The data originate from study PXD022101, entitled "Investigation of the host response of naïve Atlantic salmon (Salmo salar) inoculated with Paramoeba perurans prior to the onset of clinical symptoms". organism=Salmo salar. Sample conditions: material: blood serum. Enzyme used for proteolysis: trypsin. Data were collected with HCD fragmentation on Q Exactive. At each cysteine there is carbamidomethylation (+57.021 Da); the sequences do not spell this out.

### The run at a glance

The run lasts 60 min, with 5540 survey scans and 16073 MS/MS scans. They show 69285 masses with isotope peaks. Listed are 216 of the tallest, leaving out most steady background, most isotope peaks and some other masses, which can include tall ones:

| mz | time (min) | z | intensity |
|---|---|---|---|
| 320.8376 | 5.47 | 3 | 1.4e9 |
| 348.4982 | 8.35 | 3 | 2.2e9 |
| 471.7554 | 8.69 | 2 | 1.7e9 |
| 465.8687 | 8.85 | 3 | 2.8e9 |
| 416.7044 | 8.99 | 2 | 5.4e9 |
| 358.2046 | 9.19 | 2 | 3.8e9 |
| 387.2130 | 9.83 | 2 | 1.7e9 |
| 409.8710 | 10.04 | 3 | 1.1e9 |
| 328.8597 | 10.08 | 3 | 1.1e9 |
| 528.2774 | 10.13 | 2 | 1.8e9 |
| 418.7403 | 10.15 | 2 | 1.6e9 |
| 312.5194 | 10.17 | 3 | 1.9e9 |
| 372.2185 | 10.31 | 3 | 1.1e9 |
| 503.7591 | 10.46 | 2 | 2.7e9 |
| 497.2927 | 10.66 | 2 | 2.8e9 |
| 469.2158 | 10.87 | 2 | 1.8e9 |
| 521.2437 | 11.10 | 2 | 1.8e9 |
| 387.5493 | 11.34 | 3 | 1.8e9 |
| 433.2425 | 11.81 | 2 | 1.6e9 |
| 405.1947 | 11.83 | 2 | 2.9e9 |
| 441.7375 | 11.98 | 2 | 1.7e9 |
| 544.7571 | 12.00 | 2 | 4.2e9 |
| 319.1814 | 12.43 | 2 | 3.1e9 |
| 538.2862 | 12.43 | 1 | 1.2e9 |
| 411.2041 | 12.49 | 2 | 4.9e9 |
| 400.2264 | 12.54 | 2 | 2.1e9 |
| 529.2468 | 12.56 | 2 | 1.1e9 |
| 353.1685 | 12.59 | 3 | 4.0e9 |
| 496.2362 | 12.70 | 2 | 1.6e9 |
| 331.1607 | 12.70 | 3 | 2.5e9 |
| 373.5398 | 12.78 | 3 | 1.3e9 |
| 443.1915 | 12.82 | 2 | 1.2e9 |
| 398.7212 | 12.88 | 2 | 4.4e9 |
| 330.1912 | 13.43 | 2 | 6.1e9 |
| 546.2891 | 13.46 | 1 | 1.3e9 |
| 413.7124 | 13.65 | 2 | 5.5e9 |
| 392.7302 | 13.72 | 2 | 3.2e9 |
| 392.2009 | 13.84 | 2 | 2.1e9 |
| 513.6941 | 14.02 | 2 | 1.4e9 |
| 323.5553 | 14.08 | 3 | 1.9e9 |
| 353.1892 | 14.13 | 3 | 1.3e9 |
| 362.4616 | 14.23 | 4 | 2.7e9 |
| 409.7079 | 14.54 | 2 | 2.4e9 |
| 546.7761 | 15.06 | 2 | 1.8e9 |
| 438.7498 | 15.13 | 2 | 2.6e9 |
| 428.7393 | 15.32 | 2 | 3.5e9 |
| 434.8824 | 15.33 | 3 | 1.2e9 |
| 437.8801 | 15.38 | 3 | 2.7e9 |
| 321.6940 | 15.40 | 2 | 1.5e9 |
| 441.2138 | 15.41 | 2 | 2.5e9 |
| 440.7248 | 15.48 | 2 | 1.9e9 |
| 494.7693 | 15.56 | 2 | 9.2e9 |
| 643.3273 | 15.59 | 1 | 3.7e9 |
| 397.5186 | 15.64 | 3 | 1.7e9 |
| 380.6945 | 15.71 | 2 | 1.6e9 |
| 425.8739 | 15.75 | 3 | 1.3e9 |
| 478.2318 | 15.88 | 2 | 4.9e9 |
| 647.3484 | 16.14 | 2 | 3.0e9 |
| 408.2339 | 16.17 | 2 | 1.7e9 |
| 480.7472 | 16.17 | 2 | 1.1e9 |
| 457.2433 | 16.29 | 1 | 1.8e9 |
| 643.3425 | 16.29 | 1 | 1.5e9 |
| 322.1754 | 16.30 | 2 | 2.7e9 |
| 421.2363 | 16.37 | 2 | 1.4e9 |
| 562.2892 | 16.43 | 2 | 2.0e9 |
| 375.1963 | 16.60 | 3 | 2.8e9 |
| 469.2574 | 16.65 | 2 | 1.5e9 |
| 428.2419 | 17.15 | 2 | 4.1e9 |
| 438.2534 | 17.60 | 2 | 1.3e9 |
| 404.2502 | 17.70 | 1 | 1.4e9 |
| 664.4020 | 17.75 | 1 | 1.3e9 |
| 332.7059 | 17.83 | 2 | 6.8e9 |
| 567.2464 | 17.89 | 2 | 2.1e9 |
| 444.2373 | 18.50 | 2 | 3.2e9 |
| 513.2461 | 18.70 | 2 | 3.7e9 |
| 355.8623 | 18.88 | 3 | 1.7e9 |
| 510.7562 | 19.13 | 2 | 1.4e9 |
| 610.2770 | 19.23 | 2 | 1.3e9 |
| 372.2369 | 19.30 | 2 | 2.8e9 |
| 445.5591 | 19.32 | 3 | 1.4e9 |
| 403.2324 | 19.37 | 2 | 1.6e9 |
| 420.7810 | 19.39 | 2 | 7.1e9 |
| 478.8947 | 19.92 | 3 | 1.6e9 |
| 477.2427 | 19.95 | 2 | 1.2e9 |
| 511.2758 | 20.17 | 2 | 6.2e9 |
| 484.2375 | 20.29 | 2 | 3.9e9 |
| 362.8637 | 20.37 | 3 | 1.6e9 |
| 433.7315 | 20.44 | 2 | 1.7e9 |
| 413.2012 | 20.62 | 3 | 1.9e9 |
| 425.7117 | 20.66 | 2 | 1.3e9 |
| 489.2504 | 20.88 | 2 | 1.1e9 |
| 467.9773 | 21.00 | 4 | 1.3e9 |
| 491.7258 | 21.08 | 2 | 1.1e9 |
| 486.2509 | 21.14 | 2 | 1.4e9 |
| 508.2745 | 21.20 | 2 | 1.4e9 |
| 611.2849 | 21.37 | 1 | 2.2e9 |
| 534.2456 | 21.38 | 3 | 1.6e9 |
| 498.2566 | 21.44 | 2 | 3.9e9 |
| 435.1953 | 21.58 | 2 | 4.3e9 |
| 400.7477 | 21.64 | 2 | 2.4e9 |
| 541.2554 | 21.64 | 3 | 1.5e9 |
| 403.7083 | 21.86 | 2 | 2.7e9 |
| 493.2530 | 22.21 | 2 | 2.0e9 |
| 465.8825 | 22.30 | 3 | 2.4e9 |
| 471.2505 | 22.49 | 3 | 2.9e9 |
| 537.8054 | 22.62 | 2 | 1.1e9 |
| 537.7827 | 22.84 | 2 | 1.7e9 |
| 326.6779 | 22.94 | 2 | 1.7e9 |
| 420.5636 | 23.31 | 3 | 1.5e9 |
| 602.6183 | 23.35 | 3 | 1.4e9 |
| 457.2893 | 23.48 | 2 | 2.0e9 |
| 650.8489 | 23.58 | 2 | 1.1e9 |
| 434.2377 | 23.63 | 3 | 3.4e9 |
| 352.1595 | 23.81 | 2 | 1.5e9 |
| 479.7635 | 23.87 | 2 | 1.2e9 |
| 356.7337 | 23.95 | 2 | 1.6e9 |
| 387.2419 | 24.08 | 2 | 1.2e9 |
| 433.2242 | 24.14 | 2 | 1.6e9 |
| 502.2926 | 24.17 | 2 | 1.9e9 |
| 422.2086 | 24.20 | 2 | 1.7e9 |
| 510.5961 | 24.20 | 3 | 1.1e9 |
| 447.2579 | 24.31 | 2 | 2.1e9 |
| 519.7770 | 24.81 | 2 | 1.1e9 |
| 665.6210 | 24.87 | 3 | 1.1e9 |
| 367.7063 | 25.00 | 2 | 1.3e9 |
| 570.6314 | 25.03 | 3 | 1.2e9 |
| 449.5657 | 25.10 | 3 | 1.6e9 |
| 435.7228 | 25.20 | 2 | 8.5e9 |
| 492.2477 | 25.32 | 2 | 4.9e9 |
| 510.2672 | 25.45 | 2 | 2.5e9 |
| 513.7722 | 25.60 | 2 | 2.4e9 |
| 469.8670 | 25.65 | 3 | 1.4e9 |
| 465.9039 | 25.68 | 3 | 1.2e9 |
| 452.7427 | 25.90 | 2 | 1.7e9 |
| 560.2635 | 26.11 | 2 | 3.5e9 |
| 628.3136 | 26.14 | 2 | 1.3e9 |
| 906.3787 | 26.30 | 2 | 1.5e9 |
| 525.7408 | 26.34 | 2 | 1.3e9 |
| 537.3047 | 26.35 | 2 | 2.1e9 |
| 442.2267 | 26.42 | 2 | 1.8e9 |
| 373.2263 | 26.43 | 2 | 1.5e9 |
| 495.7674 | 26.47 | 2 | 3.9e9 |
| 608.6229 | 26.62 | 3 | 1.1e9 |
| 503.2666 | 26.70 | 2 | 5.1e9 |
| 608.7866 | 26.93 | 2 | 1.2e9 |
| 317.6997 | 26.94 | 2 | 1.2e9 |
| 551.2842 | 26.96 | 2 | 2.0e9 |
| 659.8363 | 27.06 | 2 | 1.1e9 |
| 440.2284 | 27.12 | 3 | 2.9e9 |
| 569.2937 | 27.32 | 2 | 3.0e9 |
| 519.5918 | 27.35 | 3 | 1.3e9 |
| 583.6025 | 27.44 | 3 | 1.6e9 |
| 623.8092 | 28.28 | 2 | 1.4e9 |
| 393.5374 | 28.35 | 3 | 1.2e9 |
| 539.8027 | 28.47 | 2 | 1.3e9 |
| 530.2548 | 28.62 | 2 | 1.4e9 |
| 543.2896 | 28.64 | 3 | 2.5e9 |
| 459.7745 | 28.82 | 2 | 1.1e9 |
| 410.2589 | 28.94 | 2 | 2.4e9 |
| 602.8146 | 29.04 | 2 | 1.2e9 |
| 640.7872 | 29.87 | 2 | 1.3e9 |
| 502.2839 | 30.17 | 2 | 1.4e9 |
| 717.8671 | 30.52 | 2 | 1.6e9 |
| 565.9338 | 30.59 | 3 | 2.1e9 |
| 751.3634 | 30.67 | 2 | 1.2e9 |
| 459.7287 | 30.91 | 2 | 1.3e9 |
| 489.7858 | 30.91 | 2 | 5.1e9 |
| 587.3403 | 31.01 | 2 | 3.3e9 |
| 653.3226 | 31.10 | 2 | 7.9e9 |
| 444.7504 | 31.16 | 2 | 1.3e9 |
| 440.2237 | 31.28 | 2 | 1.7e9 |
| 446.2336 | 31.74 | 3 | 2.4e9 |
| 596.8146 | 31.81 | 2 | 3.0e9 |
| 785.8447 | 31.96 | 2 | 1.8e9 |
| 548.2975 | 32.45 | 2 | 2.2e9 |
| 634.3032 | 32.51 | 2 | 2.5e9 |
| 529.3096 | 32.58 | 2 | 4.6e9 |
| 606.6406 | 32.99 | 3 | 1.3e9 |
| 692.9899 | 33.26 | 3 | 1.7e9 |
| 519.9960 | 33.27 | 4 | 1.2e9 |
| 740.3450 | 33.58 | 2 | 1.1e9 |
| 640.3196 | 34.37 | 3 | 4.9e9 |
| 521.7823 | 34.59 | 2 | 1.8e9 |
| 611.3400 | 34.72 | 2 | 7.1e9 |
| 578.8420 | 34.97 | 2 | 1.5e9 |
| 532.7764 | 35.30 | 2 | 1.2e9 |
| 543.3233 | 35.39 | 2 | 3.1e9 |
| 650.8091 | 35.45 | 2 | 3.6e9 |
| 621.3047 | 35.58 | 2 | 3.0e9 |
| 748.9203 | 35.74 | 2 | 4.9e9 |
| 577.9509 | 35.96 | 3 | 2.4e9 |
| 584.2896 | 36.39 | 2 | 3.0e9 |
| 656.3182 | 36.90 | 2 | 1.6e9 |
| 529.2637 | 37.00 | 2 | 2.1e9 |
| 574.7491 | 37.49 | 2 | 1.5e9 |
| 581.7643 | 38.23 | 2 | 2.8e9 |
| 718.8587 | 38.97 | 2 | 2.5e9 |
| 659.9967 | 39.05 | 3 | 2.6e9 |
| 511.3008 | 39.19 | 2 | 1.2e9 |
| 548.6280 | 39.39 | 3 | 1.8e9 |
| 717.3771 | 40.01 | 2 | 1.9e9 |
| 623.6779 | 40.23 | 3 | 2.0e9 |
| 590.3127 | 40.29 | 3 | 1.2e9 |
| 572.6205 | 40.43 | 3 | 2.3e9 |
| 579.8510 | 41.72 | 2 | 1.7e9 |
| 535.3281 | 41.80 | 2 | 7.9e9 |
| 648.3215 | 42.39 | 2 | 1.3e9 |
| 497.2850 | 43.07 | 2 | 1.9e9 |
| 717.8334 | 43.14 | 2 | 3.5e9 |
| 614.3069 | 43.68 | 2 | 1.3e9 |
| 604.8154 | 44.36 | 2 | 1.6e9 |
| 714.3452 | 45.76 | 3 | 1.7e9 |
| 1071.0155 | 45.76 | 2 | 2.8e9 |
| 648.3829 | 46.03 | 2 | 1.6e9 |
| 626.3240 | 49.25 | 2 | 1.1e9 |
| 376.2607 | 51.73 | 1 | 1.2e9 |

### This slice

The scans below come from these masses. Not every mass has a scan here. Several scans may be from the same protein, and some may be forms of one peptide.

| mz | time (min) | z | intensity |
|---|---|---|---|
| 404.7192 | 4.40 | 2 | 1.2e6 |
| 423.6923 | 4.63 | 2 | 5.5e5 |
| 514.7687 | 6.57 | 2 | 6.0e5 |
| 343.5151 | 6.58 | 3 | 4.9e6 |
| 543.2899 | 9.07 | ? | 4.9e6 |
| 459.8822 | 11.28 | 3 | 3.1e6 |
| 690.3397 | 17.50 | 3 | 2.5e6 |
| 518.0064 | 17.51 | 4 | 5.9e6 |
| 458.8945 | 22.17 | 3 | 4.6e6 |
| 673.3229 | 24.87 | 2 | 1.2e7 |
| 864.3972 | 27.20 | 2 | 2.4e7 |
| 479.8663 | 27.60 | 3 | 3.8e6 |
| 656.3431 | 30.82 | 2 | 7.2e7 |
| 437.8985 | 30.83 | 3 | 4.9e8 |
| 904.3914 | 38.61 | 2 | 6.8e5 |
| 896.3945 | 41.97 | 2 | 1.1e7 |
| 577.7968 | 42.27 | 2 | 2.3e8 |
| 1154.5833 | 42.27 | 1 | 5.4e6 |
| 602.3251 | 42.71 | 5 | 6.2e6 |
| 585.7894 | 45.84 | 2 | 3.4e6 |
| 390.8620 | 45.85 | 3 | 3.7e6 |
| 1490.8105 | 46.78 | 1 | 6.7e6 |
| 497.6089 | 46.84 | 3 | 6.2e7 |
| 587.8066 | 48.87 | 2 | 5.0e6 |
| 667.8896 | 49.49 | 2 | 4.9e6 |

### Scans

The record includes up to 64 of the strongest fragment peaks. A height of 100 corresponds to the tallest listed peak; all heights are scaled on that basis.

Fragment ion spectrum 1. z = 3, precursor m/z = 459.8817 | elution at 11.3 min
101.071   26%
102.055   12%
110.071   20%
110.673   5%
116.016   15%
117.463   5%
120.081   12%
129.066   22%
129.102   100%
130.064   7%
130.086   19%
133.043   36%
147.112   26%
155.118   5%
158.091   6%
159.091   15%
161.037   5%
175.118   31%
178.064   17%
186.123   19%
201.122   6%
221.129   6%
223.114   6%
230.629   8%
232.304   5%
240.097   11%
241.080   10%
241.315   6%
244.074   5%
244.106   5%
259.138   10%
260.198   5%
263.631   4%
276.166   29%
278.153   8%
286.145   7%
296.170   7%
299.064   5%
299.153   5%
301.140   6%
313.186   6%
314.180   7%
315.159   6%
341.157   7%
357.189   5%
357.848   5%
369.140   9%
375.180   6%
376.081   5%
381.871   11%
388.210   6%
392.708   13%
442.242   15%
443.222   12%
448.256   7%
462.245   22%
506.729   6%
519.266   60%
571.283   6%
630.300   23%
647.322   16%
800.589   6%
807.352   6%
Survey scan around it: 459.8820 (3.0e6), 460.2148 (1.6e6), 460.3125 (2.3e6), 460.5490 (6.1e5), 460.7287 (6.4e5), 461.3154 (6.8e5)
Fragment matches: 175.118 y1 | 276.166 y2 | 462.245 y3 | 519.266 y4 | 647.322 y5 | 807.352 y6 | 186.123 b2 | 314.180 b3 | 443.222 b4 | 571.283 b5 | 286.145 b5^2 | 158.091 y1-17 | 259.138 y2-17 | 223.114 y3-17^2 | 630.300 y5-17 | 315.159 y5-18^2 | 296.170 b3-18 | 101.071 Q immonium | 102.055 E immonium | 133.043 C(cam) immonium | 159.091 W immonium
Call: GKQEQCQGWTR
Estimated probability: 99%
Next best: none close
Protein: Apolipoprotein F (APOF, B5X1J5)

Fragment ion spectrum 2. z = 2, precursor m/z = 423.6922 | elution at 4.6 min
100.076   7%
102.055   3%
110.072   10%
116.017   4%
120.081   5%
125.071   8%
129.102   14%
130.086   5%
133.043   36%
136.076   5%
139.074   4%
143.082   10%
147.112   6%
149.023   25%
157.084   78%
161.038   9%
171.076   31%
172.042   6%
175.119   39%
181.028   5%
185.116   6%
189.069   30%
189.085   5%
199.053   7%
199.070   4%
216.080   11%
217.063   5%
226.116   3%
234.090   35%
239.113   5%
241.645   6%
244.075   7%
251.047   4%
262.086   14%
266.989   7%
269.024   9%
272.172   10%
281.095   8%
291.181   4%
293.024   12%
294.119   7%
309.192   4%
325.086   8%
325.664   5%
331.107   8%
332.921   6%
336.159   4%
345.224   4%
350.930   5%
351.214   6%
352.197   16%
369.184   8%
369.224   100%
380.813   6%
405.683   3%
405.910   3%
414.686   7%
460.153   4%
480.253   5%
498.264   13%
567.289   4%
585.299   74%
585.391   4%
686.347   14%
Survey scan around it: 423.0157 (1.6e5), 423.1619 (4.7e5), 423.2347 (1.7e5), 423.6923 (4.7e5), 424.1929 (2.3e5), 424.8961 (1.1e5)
Fragment matches: 175.119 y1 | 272.172 y2 | 369.224 y3 | 498.264 y4 | 585.299 y5 | 686.347 y6 | 262.086 b2 | 351.214 y3-18 | 352.197 y3-17 | 480.253 y4-18 | 567.289 y5-18 | 244.075 b2-18 | 331.107 b3-18 | 460.153 b4-18 | 133.043 a1 | 234.090 a2 | 414.686 precursor-18^2 | 171.076 internal-TS-18 | 189.085 internal-TS | 102.055 E immonium
Call: CTSEPPR
Estimated probability: 99%
Next best: none close
Protein: Plasminogen (LOC106571394, A0A1S3MAB2)

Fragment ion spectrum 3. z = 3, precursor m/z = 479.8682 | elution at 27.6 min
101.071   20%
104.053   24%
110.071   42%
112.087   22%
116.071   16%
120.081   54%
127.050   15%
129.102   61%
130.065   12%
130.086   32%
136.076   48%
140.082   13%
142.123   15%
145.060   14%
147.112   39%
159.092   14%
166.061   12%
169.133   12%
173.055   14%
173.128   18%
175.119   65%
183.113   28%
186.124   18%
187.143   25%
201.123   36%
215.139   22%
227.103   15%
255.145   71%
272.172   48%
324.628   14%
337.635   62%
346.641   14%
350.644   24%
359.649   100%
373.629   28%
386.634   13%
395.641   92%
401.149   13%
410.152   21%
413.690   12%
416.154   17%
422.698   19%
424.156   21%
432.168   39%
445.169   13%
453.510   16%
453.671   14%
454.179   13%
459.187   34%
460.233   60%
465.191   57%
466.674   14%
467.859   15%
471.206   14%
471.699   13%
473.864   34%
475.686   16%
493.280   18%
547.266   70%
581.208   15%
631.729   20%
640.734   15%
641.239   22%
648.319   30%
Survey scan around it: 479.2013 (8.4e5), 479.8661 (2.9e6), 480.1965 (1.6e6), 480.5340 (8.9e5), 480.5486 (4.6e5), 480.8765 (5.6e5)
Fragment matches: 175.119 y1 | 272.172 y2 | 460.233 y4 | 547.266 y5 | 648.319 y6 | 401.149 y7^2 | 466.674 y8^2 | 215.139 b2 | 255.145 y2-17 | 187.143 a2 | 473.864 precursor-18^3 | 101.071 Q immonium | 104.053 M immonium | 112.087 R-17 immonium | 136.076 Y immonium
Call: LTQYMDTSGMPR + a potassium ion in place of a proton (+37.956 Da) (site open)
Estimated probability: 90%
Next best: none close
Protein: Calcium/calmodulin-dependent protein kinase type II delta chain (KCC2D, C0PUT9)

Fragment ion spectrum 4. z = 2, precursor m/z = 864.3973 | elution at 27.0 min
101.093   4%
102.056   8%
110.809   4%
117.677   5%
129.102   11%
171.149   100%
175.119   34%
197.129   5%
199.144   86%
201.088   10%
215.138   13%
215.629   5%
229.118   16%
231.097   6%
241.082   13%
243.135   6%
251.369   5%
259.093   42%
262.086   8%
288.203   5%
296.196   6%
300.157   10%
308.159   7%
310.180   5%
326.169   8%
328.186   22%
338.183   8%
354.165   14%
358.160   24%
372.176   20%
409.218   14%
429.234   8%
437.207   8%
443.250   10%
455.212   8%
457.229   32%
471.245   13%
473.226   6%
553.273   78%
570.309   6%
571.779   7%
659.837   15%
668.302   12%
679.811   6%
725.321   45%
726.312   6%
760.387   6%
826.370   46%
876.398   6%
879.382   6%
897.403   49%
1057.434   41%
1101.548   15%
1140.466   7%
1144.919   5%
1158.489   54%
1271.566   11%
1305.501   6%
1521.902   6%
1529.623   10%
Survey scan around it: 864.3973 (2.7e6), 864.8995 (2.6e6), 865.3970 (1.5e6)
Fragment matches: 175.119 y1 | 338.183 y2 | 409.218 y3 | 553.273 y5 | 668.302 y6 | 725.321 y7 | 826.370 y8 | 897.403 y9 | 1057.434 y10 | 1158.489 y11 | 1271.566 y12 | 199.144 b2 | 328.186 b3 | 457.229 b4 | 570.309 b5 | 879.382 y9-18 | 1140.466 y11-18 | 310.180 b3-18 | 171.149 a2 | 429.234 a4 | 197.129 internal-LT-18 | 215.138 internal-LT | 229.118 internal-VE | 231.097 internal-EE-28 | 241.082 internal-EE-18 | 243.135 internal-EL | 259.093 internal-EE | 262.086 internal-TC | 354.165 internal-EEL-18 | 358.160 internal-VEE | 372.176 internal-EEL | 471.245 internal-VEEL | 473.226 internal-EELT | 102.056 E immonium
Call: VVEELTCATGDGSAYR
Estimated probability: 99%
Next best: none close
Protein: Plasminogen (LOC106571394, A0A1S3MAB2)

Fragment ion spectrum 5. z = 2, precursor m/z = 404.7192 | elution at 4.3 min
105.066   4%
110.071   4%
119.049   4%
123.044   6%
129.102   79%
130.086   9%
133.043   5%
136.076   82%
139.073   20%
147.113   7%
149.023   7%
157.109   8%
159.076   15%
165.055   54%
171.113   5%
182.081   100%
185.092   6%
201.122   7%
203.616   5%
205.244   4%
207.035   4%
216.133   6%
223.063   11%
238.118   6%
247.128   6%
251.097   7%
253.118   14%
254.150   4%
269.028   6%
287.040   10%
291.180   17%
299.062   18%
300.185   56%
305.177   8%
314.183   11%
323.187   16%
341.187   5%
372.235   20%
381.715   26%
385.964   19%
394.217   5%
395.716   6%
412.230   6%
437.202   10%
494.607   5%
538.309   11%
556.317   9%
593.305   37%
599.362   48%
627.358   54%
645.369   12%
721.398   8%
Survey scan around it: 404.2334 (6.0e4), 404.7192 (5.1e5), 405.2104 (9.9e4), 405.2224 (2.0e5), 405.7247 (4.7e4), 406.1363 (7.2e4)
Fragment matches: 182.081 y1 | 253.118 y2 | 437.202 y4 | 593.305 y5 | 721.398 y6 | 216.133 b2 | 372.235 b3 | 556.317 b5 | 627.358 b6 | 314.183 b6^2 | 538.309 b5-18 | 305.177 b6-18^2 | 599.362 a6 | 395.716 precursor-18^2 | 159.076 internal-SA | 185.092 internal-PS | 412.230 internal-RPSA | 136.076 Y immonium
Call: SKRPSAY
Estimated probability: 95%
Next best: none close
Protein: Plasminogen (LOC106571394, A0A1S3MAB2)

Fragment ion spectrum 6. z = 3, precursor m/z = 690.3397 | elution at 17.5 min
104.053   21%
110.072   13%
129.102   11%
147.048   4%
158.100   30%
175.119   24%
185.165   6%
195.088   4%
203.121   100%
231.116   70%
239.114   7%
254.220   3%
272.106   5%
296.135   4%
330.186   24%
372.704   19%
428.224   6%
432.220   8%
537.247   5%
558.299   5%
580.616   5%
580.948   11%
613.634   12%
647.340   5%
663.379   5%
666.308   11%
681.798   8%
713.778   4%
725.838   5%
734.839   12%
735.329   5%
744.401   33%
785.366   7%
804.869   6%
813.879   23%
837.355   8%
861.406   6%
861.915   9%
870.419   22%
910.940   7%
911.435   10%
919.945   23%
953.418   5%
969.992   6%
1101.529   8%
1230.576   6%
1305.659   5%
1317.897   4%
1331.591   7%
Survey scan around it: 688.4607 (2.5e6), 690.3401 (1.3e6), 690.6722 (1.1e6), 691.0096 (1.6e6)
Fragment matches: 175.119 y1 | 432.220 y3 | 744.401 y6 | 372.704 y6^2 | 1101.529 y10 | 1230.576 y11 | 666.308 y12^2 | 734.839 y13^2 | 785.366 y14^2 | 813.879 y15^2 | 870.419 y16^2 | 580.616 y16^3 | 919.945 y17^2 | 613.634 y17^3 | 231.116 b2 | 330.186 b3 | 428.224 y7-18^2 | 725.838 y13-18^2 | 804.869 y15-18^2 | 861.406 y16-18^2 | 910.940 y17-18^2 | 911.435 y17-17^2 | 203.121 a2 | 239.114 internal-TH | 296.135 internal-GTH | 104.053 M immonium | 110.072 H immonium | 861.915 y16-18^2+i
Call: MVVLGTHTEGGNEPSKQER
Estimated probability: 99%
Next best: none close
Protein: Plasminogen (LOC106571394, A0A1S3MAB2)

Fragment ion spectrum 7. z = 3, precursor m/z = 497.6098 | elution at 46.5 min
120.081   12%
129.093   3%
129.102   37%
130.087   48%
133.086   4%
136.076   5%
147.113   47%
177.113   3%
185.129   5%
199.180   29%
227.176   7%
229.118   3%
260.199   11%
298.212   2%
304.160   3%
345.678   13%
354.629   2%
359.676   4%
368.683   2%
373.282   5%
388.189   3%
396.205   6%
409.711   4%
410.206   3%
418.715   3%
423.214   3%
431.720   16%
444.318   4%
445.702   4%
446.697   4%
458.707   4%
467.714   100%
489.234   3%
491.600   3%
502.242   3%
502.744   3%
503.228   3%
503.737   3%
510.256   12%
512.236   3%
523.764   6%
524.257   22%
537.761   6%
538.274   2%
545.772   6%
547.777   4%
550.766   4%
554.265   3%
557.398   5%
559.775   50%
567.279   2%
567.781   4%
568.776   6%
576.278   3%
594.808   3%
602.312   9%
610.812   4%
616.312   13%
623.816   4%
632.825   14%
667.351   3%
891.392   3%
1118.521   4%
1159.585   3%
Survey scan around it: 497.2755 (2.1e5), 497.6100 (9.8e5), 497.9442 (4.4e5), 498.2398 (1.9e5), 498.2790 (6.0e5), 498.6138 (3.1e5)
Fragment matches: 147.113 y1 | 260.199 y2 | 373.282 y3 | 444.318 y4 | 557.398 y5 | 547.777 y10^2 | 576.278 y11^2 | 632.825 y12^2 | 227.176 b2 | 1118.521 b11 | 129.102 y1-18 | 130.087 y1-17 | 567.279 y11-18^2 | 567.781 y11-17^2 | 623.816 y12-18^2 | 199.180 a2 | 491.600 precursor-18^3 | 298.212 internal-IAL
Call: LILGPGETDIALLK with a calcium ion in place of two protons (+37.947 Da); the site is not settled
Estimated probability: 90%
Next best: none close
Protein: Plasminogen (LOC106571394, A0A1S3MAB2)

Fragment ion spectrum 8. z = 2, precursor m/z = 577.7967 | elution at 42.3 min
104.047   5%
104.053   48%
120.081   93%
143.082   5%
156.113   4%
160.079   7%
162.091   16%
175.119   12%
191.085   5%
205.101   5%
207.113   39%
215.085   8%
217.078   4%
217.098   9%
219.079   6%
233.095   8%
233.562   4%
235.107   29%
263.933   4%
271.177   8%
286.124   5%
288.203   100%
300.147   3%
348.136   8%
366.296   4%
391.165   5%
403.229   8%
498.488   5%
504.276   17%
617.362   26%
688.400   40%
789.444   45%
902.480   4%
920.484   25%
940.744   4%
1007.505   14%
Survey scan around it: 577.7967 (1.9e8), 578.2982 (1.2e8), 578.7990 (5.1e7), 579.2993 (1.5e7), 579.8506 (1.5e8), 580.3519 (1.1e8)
Fragment matches: 175.119 y1 | 288.203 y2 | 403.229 y3 | 504.276 y4 | 617.362 y5 | 688.400 y6 | 789.444 y7 | 920.484 y8 | 235.107 b2 | 271.177 y2-17 | 902.480 y8-18 | 217.098 b2-18 | 348.136 b3-18 | 207.113 a2 | 191.085 internal-SM-28 | 205.101 internal-MT-28 | 215.085 internal-MT-18 | 219.079 internal-SM | 233.095 internal-MT | 391.165 internal-SMTA | 104.053 M immonium | 120.081 F immonium
Call: FSMTALTDLR
Estimated probability: 99%
Next best: none close
Protein: Angiotensinogen (ANGT, B5X4A7)

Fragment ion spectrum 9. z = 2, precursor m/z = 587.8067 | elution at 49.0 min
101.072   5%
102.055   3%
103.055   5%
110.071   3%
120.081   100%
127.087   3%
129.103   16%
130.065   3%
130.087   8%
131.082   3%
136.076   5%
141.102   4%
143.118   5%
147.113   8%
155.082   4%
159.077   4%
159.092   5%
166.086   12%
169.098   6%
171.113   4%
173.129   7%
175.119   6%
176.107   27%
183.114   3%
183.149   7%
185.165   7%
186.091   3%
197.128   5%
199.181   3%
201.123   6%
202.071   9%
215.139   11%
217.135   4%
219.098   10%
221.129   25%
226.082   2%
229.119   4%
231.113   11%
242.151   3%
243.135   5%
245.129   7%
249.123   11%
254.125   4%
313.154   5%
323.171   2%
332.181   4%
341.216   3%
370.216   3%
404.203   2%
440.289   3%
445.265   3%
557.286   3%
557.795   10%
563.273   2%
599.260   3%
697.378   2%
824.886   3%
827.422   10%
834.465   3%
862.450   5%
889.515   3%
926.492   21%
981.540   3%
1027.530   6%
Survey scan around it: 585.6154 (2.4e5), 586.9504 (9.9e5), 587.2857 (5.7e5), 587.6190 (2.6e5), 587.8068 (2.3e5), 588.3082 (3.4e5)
Fragment matches: 166.086 y1 | 313.154 y2 | 557.286 y4 | 827.422 y6 | 926.492 y7 | 1027.530 y8 | 249.123 b2 | 862.450 b7 | 231.113 b2-18 | 697.378 b6-18 | 221.129 a2 | 834.465 a7 | 173.129 internal-TV-28 | 183.114 internal-TV-18 | 201.123 internal-TV | 217.135 internal-PF-28 | 245.129 internal-PF | 120.081 F immonium
Call: FTVNRPFFF
Estimated probability: 99%
Next best: none close
Protein: Angiotensinogen (ANGT, B5X4A7)

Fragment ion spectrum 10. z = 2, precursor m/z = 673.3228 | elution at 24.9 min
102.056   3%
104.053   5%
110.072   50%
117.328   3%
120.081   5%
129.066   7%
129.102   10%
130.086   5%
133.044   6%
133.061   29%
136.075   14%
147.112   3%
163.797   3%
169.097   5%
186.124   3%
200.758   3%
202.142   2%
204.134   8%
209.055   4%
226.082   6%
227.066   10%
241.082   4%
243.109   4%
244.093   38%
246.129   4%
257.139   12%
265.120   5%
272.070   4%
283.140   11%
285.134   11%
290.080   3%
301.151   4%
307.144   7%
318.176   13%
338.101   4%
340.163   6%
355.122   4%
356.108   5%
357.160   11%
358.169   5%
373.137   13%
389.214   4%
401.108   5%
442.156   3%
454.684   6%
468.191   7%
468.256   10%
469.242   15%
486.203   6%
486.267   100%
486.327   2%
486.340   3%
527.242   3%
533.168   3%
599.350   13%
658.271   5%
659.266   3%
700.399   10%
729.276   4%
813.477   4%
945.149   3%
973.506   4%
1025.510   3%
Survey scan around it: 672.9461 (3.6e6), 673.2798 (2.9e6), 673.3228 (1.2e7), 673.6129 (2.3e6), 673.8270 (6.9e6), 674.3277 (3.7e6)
Fragment matches: 147.112 y1 | 204.134 y2 | 318.176 y3 | 389.214 y4 | 486.267 y5 | 599.350 y6 | 700.399 y7 | 813.477 y8 | 973.506 y9 | 244.093 b2 | 373.137 b3 | 533.168 b4 | 129.102 y1-18 | 130.086 y1-17 | 186.124 y2-18 | 301.151 y3-17 | 469.242 y5-17 | 226.082 b2-18 | 227.066 b2-17 | 355.122 b3-18 | 356.108 b3-17 | 169.097 internal-PA | 243.109 internal-ANG | 272.070 internal-EC-18 | 283.140 internal-PAN | 290.080 internal-EC | 340.163 internal-PANG | 102.056 E immonium | 133.044 C(cam) immonium
Call: DQECLTIPANGK
Estimated probability: 99%
Next best: none close
Protein: Plasminogen (LOC106571394, A0A1S3MAB2)

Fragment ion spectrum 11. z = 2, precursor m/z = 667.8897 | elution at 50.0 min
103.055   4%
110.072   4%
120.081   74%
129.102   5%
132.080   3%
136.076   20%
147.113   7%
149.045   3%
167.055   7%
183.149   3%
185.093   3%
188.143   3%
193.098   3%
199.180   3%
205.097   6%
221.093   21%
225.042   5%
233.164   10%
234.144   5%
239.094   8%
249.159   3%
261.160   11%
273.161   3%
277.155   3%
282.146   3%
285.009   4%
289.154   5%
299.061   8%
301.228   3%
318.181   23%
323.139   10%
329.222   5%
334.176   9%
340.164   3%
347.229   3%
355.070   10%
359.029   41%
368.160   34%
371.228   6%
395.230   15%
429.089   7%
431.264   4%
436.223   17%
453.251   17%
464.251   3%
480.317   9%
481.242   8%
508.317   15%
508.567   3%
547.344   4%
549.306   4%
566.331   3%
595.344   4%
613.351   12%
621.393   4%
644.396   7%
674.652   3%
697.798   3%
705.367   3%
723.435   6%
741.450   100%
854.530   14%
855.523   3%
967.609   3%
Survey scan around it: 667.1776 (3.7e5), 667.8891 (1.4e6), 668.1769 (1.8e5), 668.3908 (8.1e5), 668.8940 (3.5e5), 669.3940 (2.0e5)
Fragment matches: 147.113 y1 | 234.144 y2 | 347.229 y3 | 547.344 y5 | 644.396 y6 | 741.450 y7 | 371.228 y7^2 | 854.530 y8 | 967.609 y9 | 221.093 b2 | 368.160 b3 | 481.242 b4 | 129.102 y1-18 | 723.435 y7-18 | 193.098 a2 | 340.164 a3 | 453.251 a4 | 185.093 internal-PS | 205.097 internal-GF | 233.164 internal-FL-28 | 261.160 internal-FL | 282.146 internal-PPS | 318.181 internal-GFL | 395.230 internal-LPPS | 431.264 internal-GFLL | 595.344 internal-PPSLIS | 120.081 F immonium | 136.076 Y immonium
Call: YGFLLPPSLISK
Estimated probability: 99%
Next best: none close
Protein: Carboxypeptidase B2 (LOC106574315, A0A1S3MQX7)

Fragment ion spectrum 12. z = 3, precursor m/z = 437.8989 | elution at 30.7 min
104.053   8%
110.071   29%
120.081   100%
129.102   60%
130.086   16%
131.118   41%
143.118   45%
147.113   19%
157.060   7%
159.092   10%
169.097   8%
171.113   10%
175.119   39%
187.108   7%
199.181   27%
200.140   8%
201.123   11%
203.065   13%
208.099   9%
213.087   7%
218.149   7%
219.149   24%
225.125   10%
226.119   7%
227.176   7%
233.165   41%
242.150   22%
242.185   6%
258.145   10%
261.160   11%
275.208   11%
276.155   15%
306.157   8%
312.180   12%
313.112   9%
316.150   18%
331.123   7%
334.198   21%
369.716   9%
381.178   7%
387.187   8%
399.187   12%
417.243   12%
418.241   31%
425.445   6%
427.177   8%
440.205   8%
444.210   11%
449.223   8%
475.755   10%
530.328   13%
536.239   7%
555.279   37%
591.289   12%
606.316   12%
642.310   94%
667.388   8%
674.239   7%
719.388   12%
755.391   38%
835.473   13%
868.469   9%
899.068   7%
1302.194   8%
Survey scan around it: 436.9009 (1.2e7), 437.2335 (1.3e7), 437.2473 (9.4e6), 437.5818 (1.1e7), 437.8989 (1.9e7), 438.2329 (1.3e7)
Fragment matches: 175.119 y1 | 312.180 y2 | 555.279 y4 | 642.310 y5 | 755.391 y6 | 868.469 y7 | 242.150 b2 | 444.210 b4 | 591.289 y10-17^2 | 225.125 b2-17 | 427.177 b4-17 | 258.145 internal-ISG | 313.112 internal-QSD-18 | 316.150 internal-SDI | 331.123 internal-QSD | 110.071 H immonium | 159.092 W immonium
Call: LQSDIISGWHR
Estimated probability: 99%
Next best: none close
Protein: Angiotensinogen (ANGT, B5X4A7)

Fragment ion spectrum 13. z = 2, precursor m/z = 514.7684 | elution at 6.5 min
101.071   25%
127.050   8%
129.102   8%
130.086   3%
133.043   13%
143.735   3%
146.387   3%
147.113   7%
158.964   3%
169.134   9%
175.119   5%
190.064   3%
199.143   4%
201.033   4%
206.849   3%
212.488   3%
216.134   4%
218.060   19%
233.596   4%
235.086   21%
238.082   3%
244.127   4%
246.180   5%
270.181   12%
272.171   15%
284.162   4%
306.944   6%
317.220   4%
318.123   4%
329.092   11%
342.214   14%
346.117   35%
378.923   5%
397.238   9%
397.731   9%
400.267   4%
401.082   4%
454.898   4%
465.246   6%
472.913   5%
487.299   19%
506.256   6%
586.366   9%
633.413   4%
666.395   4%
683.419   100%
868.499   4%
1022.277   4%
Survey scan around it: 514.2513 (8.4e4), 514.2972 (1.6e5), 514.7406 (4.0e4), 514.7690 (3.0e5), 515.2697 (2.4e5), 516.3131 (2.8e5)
Fragment matches: 175.119 y1 | 272.171 y2 | 400.267 y3 | 487.299 y4 | 586.366 y5 | 683.419 y6 | 342.214 y6^2 | 868.499 y8 | 218.060 b2 | 346.117 b3 | 666.395 y6-17 | 397.238 y7-18^2 | 397.731 y7-17^2 | 329.092 b3-17 | 133.043 a1 | 190.064 a2 | 318.123 a3 | 506.256 precursor-17^2 | 216.134 internal-SK | 284.162 internal-PVS | 101.071 Q immonium
Call: CGQPVSKPR
Estimated probability: 99%
Next best: none close
Protein: Plasminogen (LOC106571394, A0A1S3MAB2)

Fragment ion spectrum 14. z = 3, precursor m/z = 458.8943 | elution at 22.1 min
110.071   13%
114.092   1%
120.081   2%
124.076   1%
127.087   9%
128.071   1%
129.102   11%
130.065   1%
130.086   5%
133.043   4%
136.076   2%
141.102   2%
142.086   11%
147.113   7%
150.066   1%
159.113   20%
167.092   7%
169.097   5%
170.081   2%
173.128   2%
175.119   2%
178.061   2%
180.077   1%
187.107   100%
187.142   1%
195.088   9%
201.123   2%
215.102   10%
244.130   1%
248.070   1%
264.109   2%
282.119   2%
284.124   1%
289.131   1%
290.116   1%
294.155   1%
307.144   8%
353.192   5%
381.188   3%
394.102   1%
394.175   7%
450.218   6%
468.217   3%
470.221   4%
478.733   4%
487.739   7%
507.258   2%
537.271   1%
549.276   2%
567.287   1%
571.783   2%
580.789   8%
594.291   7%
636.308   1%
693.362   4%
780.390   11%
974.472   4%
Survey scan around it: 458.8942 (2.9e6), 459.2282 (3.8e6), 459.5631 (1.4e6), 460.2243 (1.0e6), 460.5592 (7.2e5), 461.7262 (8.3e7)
Fragment matches: none made
Call: no peptide assigned

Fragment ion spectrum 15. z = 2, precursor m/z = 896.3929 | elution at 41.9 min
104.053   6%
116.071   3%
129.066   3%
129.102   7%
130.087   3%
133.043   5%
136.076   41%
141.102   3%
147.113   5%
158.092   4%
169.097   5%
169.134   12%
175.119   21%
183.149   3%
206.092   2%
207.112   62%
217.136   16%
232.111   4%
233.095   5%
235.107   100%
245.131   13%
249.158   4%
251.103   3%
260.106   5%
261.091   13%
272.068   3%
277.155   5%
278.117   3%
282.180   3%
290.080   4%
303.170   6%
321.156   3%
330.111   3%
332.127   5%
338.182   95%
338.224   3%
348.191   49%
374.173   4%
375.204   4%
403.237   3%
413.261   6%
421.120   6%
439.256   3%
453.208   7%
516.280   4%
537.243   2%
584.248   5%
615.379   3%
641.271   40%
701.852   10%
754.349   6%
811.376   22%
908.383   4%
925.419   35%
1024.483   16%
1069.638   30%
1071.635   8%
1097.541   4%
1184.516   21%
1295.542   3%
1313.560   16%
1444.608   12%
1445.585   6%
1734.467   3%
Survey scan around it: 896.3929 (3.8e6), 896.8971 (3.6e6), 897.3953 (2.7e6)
Fragment matches: 175.119 y1 | 338.182 y2 | 453.208 y3 | 584.248 y4 | 641.271 y5 | 754.349 y6 | 811.376 y7 | 925.419 y8 | 1024.483 y9 | 1184.516 y10 | 1313.560 y11 | 1444.608 y12 | 235.107 b2 | 348.191 b3 | 158.092 y1-17 | 321.156 y2-17 | 908.383 y8-17 | 1295.542 y11-18 | 207.112 a2 | 217.136 internal-LM-28 | 232.111 internal-CV-28 | 233.095 internal-ME-28 | 245.131 internal-LM | 249.158 internal-YL-28 | 260.106 internal-CV | 261.091 internal-ME | 272.068 internal-EC-18 | 277.155 internal-YL | 290.080 internal-EC | 374.173 internal-LME | 421.120 internal-MEC | 104.053 M immonium | 133.043 C(cam) immonium | 136.076 Y immonium
Call: AYLMECVNGIGMDYR
Estimated probability: 99%
Next best: none close
Protein: Plasminogen (LOC106571394, A0A1S3MAB2)

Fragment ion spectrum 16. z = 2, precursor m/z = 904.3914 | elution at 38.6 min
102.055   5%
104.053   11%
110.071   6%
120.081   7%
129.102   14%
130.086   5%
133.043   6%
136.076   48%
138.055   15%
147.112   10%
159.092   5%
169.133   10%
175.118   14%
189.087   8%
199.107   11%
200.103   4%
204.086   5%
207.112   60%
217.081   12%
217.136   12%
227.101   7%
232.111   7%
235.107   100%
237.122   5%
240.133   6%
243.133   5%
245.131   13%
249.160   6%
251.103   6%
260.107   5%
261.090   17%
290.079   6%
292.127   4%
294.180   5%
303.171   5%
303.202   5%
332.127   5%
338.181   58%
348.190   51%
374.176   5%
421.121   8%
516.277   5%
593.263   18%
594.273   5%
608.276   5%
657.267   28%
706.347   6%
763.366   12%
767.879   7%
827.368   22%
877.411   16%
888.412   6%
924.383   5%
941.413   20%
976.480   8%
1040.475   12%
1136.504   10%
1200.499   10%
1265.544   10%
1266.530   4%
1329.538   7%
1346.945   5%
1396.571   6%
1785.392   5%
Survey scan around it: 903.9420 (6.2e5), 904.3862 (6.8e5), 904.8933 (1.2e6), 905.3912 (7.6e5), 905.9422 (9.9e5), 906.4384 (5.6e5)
Compared with scan 15, the neutral mass is about 16.00 Da heavier. Recurring here: that scan's b2, b3, y1 and y2. Moved by the same mass: scan 15's y5 to 657.267, y7 to 827.368, y8 to 941.413, y9 to 1040.475, y10 to 1200.499.
Fragment matches: 175.118 y1 | 338.181 y2 | 657.267 y5 | 827.368 y7 | 941.413 y8 | 1040.475 y9 | 1200.499 y10 | 1329.538 y11 | 235.107 b2 | 348.190 b3 | 608.276 b5 | 593.263 y5-64 | 706.347 y6-64 | 763.366 y7-64 | 877.411 y8-64 | 924.383 y8-17 | 976.480 y9-64 | 1136.504 y10-64 | 207.112 a2 | 217.136 internal-LM-28 | 232.111 internal-CV-28 | 245.131 internal-LM | 260.107 internal-CV | 261.090 internal-ME | 290.079 internal-EC | 374.176 internal-LME | 421.121 internal-MEC | 102.055 E immonium | 104.053 M immonium | 133.043 C(cam) immonium | 136.076 Y immonium
Call: AYLMECVNGIGM[Oxidation]DYR
Estimated probability: 99%
Next best: none close
Protein: Plasminogen (LOC106571394, A0A1S3MAB2)

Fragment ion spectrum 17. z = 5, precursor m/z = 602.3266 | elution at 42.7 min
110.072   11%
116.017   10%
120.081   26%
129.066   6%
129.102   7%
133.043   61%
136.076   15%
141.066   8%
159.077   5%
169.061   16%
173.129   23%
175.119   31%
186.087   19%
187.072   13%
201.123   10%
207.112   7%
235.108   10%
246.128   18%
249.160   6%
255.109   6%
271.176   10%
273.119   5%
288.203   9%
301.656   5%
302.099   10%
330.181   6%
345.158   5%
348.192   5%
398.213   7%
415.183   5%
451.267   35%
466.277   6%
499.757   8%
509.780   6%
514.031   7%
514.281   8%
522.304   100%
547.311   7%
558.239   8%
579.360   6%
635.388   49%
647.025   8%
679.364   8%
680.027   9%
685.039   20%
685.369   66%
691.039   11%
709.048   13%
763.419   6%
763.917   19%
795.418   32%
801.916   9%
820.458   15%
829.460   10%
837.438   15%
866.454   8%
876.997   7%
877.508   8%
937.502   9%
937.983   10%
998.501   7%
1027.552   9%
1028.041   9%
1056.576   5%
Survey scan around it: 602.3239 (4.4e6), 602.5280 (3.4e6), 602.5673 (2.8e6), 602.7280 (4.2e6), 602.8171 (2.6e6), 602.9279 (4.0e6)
Fragment matches: 175.119 y1 | 288.203 y2 | 451.267 y3 | 522.304 y4 | 635.388 y5 | 795.418 y6 | 398.213 y6^2 | 866.454 y7 | 937.502 y8 | 186.087 b2 | 691.039 b19^3 | 271.176 y2-17 | 169.061 b2-17 | 301.656 b6-18^2 | 829.460 b8-17 | 1056.576 b10-17 | 763.419 b14-18^2 | 763.917 b14-17^2 | 820.458 b15-17^2 | 876.997 b16-17^2 | 1027.552 b19-17^2 | 159.077 internal-GE-28 | 187.072 internal-GE | 207.112 internal-AY-28 | 235.108 internal-AY | 302.099 internal-GED | 345.158 internal-ACI | 348.192 internal-IAY | 415.183 internal-IGED | 110.072 H immonium | 133.043 C(cam) immonium | 136.076 Y immonium
Call: QGPVHTILLNPHVHLIGEDAACIAYIR
Estimated probability: 90%
Next best: none close
Protein: Calcium/calmodulin-dependent protein kinase type II delta chain (KCC2D, C0PUT9)

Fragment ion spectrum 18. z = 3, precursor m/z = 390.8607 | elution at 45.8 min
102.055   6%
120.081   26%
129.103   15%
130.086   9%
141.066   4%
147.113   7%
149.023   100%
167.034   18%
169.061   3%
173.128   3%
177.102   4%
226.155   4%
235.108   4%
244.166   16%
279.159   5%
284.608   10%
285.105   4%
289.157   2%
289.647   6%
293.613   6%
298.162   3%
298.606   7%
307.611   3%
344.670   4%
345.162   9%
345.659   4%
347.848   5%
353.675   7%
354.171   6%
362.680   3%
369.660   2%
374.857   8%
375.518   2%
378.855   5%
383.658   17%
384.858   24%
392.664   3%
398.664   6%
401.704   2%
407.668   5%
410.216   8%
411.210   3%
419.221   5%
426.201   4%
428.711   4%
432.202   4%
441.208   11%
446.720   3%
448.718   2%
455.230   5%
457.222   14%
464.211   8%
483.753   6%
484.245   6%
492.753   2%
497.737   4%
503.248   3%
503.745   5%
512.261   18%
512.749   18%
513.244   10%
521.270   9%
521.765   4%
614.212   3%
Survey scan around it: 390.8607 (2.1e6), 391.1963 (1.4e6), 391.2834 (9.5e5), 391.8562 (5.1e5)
Fragment matches: 147.113 y1 | 244.166 y2 | 362.680 y6^2 | 419.221 y7^2 | 492.753 y8^2 | 521.270 y9^2 | 347.848 y9^3 | 614.212 b5 | 129.103 y1-18 | 130.086 y1-17 | 226.155 y2-18 | 353.675 y6-18^2 | 354.171 y6-17^2 | 410.216 y7-18^2 | 483.753 y8-18^2 | 484.245 y8-17^2 | 512.261 y9-18^2 | 512.749 y9-17^2 | 169.061 b2-18 | 102.055 a1 | 384.858 precursor-18^3 | 120.081 F immonium
Call: EGFLELSLPK + a calcium ion in place of two protons (+37.947 Da) (site open)
Estimated probability: 90%
Next best: none close
Protein: Angiotensinogen (ANGT, B5X4A7)

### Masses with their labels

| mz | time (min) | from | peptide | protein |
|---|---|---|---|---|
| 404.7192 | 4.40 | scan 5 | SKRPSAY | Plasminogen (A0A1S3MAB2) |
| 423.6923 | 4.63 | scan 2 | CTSEPPR | Plasminogen (A0A1S3MAB2) |
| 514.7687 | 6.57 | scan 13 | CGQPVSKPR | Plasminogen (A0A1S3MAB2) |
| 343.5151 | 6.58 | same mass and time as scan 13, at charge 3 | CGQPVSKPR | Plasminogen (A0A1S3MAB2) |
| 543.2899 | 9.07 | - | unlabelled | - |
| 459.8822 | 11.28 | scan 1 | GKQEQCQGWTR | APOF |
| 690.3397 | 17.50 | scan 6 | MVVLGTHTEGGNEPSKQER | Plasminogen (A0A1S3MAB2) |
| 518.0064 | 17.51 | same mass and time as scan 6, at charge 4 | MVVLGTHTEGGNEPSKQER | Plasminogen (A0A1S3MAB2) |
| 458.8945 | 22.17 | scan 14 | unlabelled | - |
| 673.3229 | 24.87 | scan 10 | DQECLTIPANGK | Plasminogen (A0A1S3MAB2) |
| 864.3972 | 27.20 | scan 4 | VVEELTCATGDGSAYR | Plasminogen (A0A1S3MAB2) |
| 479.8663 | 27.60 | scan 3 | LTQYMDTSGMPR plus a potassium ion in place of a proton (+37.956 Da), site not determined | KCC2D |
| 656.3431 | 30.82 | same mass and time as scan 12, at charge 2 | LQSDIISGWHR | ANGT |
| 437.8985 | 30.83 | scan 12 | LQSDIISGWHR | ANGT |
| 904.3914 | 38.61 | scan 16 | AYLMECVNGIGM[Oxidation]DYR | Plasminogen (A0A1S3MAB2) |
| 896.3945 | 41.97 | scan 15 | AYLMECVNGIGMDYR | Plasminogen (A0A1S3MAB2) |
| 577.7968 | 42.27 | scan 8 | FSMTALTDLR | ANGT |
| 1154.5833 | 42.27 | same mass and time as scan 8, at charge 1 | FSMTALTDLR | ANGT |
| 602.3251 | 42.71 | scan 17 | QGPVHTILLNPHVHLIGEDAACIAYIR | KCC2D |
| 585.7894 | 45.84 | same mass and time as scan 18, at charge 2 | EGFLELSLPK plus a calcium ion in place of two protons (+37.947 Da), site not determined | ANGT |
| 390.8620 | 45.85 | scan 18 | EGFLELSLPK, carrying a calcium ion in place of two protons (+37.947 Da) at an undetermined site | ANGT |
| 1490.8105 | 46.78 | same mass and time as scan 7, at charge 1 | LILGPGETDIALLK, carrying a calcium ion in place of two protons (+37.947 Da) at an undetermined site | Plasminogen (A0A1S3MAB2) |
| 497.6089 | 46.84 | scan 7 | LILGPGETDIALLK, carrying a calcium ion in place of two protons (+37.947 Da) at an undetermined site | Plasminogen (A0A1S3MAB2) |
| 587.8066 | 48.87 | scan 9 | FTVNRPFFF | ANGT |
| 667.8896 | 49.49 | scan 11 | YGFLLPPSLISK | Carboxypeptidase B2 (A0A1S3MQX7) |

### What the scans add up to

- Scans 2, 4, 5, 6, 7, 10, 13, 15 and 16: 8 peptides of Plasminogen (LOC106571394, A0A1S3MAB2). These scans cover residues 70-81, 98-112, 262-284, 562-570, 622-647 and 652-665 of its 806 residues.
- Scans 3 and 17: 2 peptides of Calcium/calmodulin-dependent protein kinase type II delta chain (KCC2D, C0PUT9). These scans cover residues 158-196 of its 229 residues.
- Scans 8, 9, 12 and 18: 4 peptides of Angiotensinogen (ANGT, B5X4A7). These scans cover residues 334-344, 348-367 and 430-438 of its 459 residues.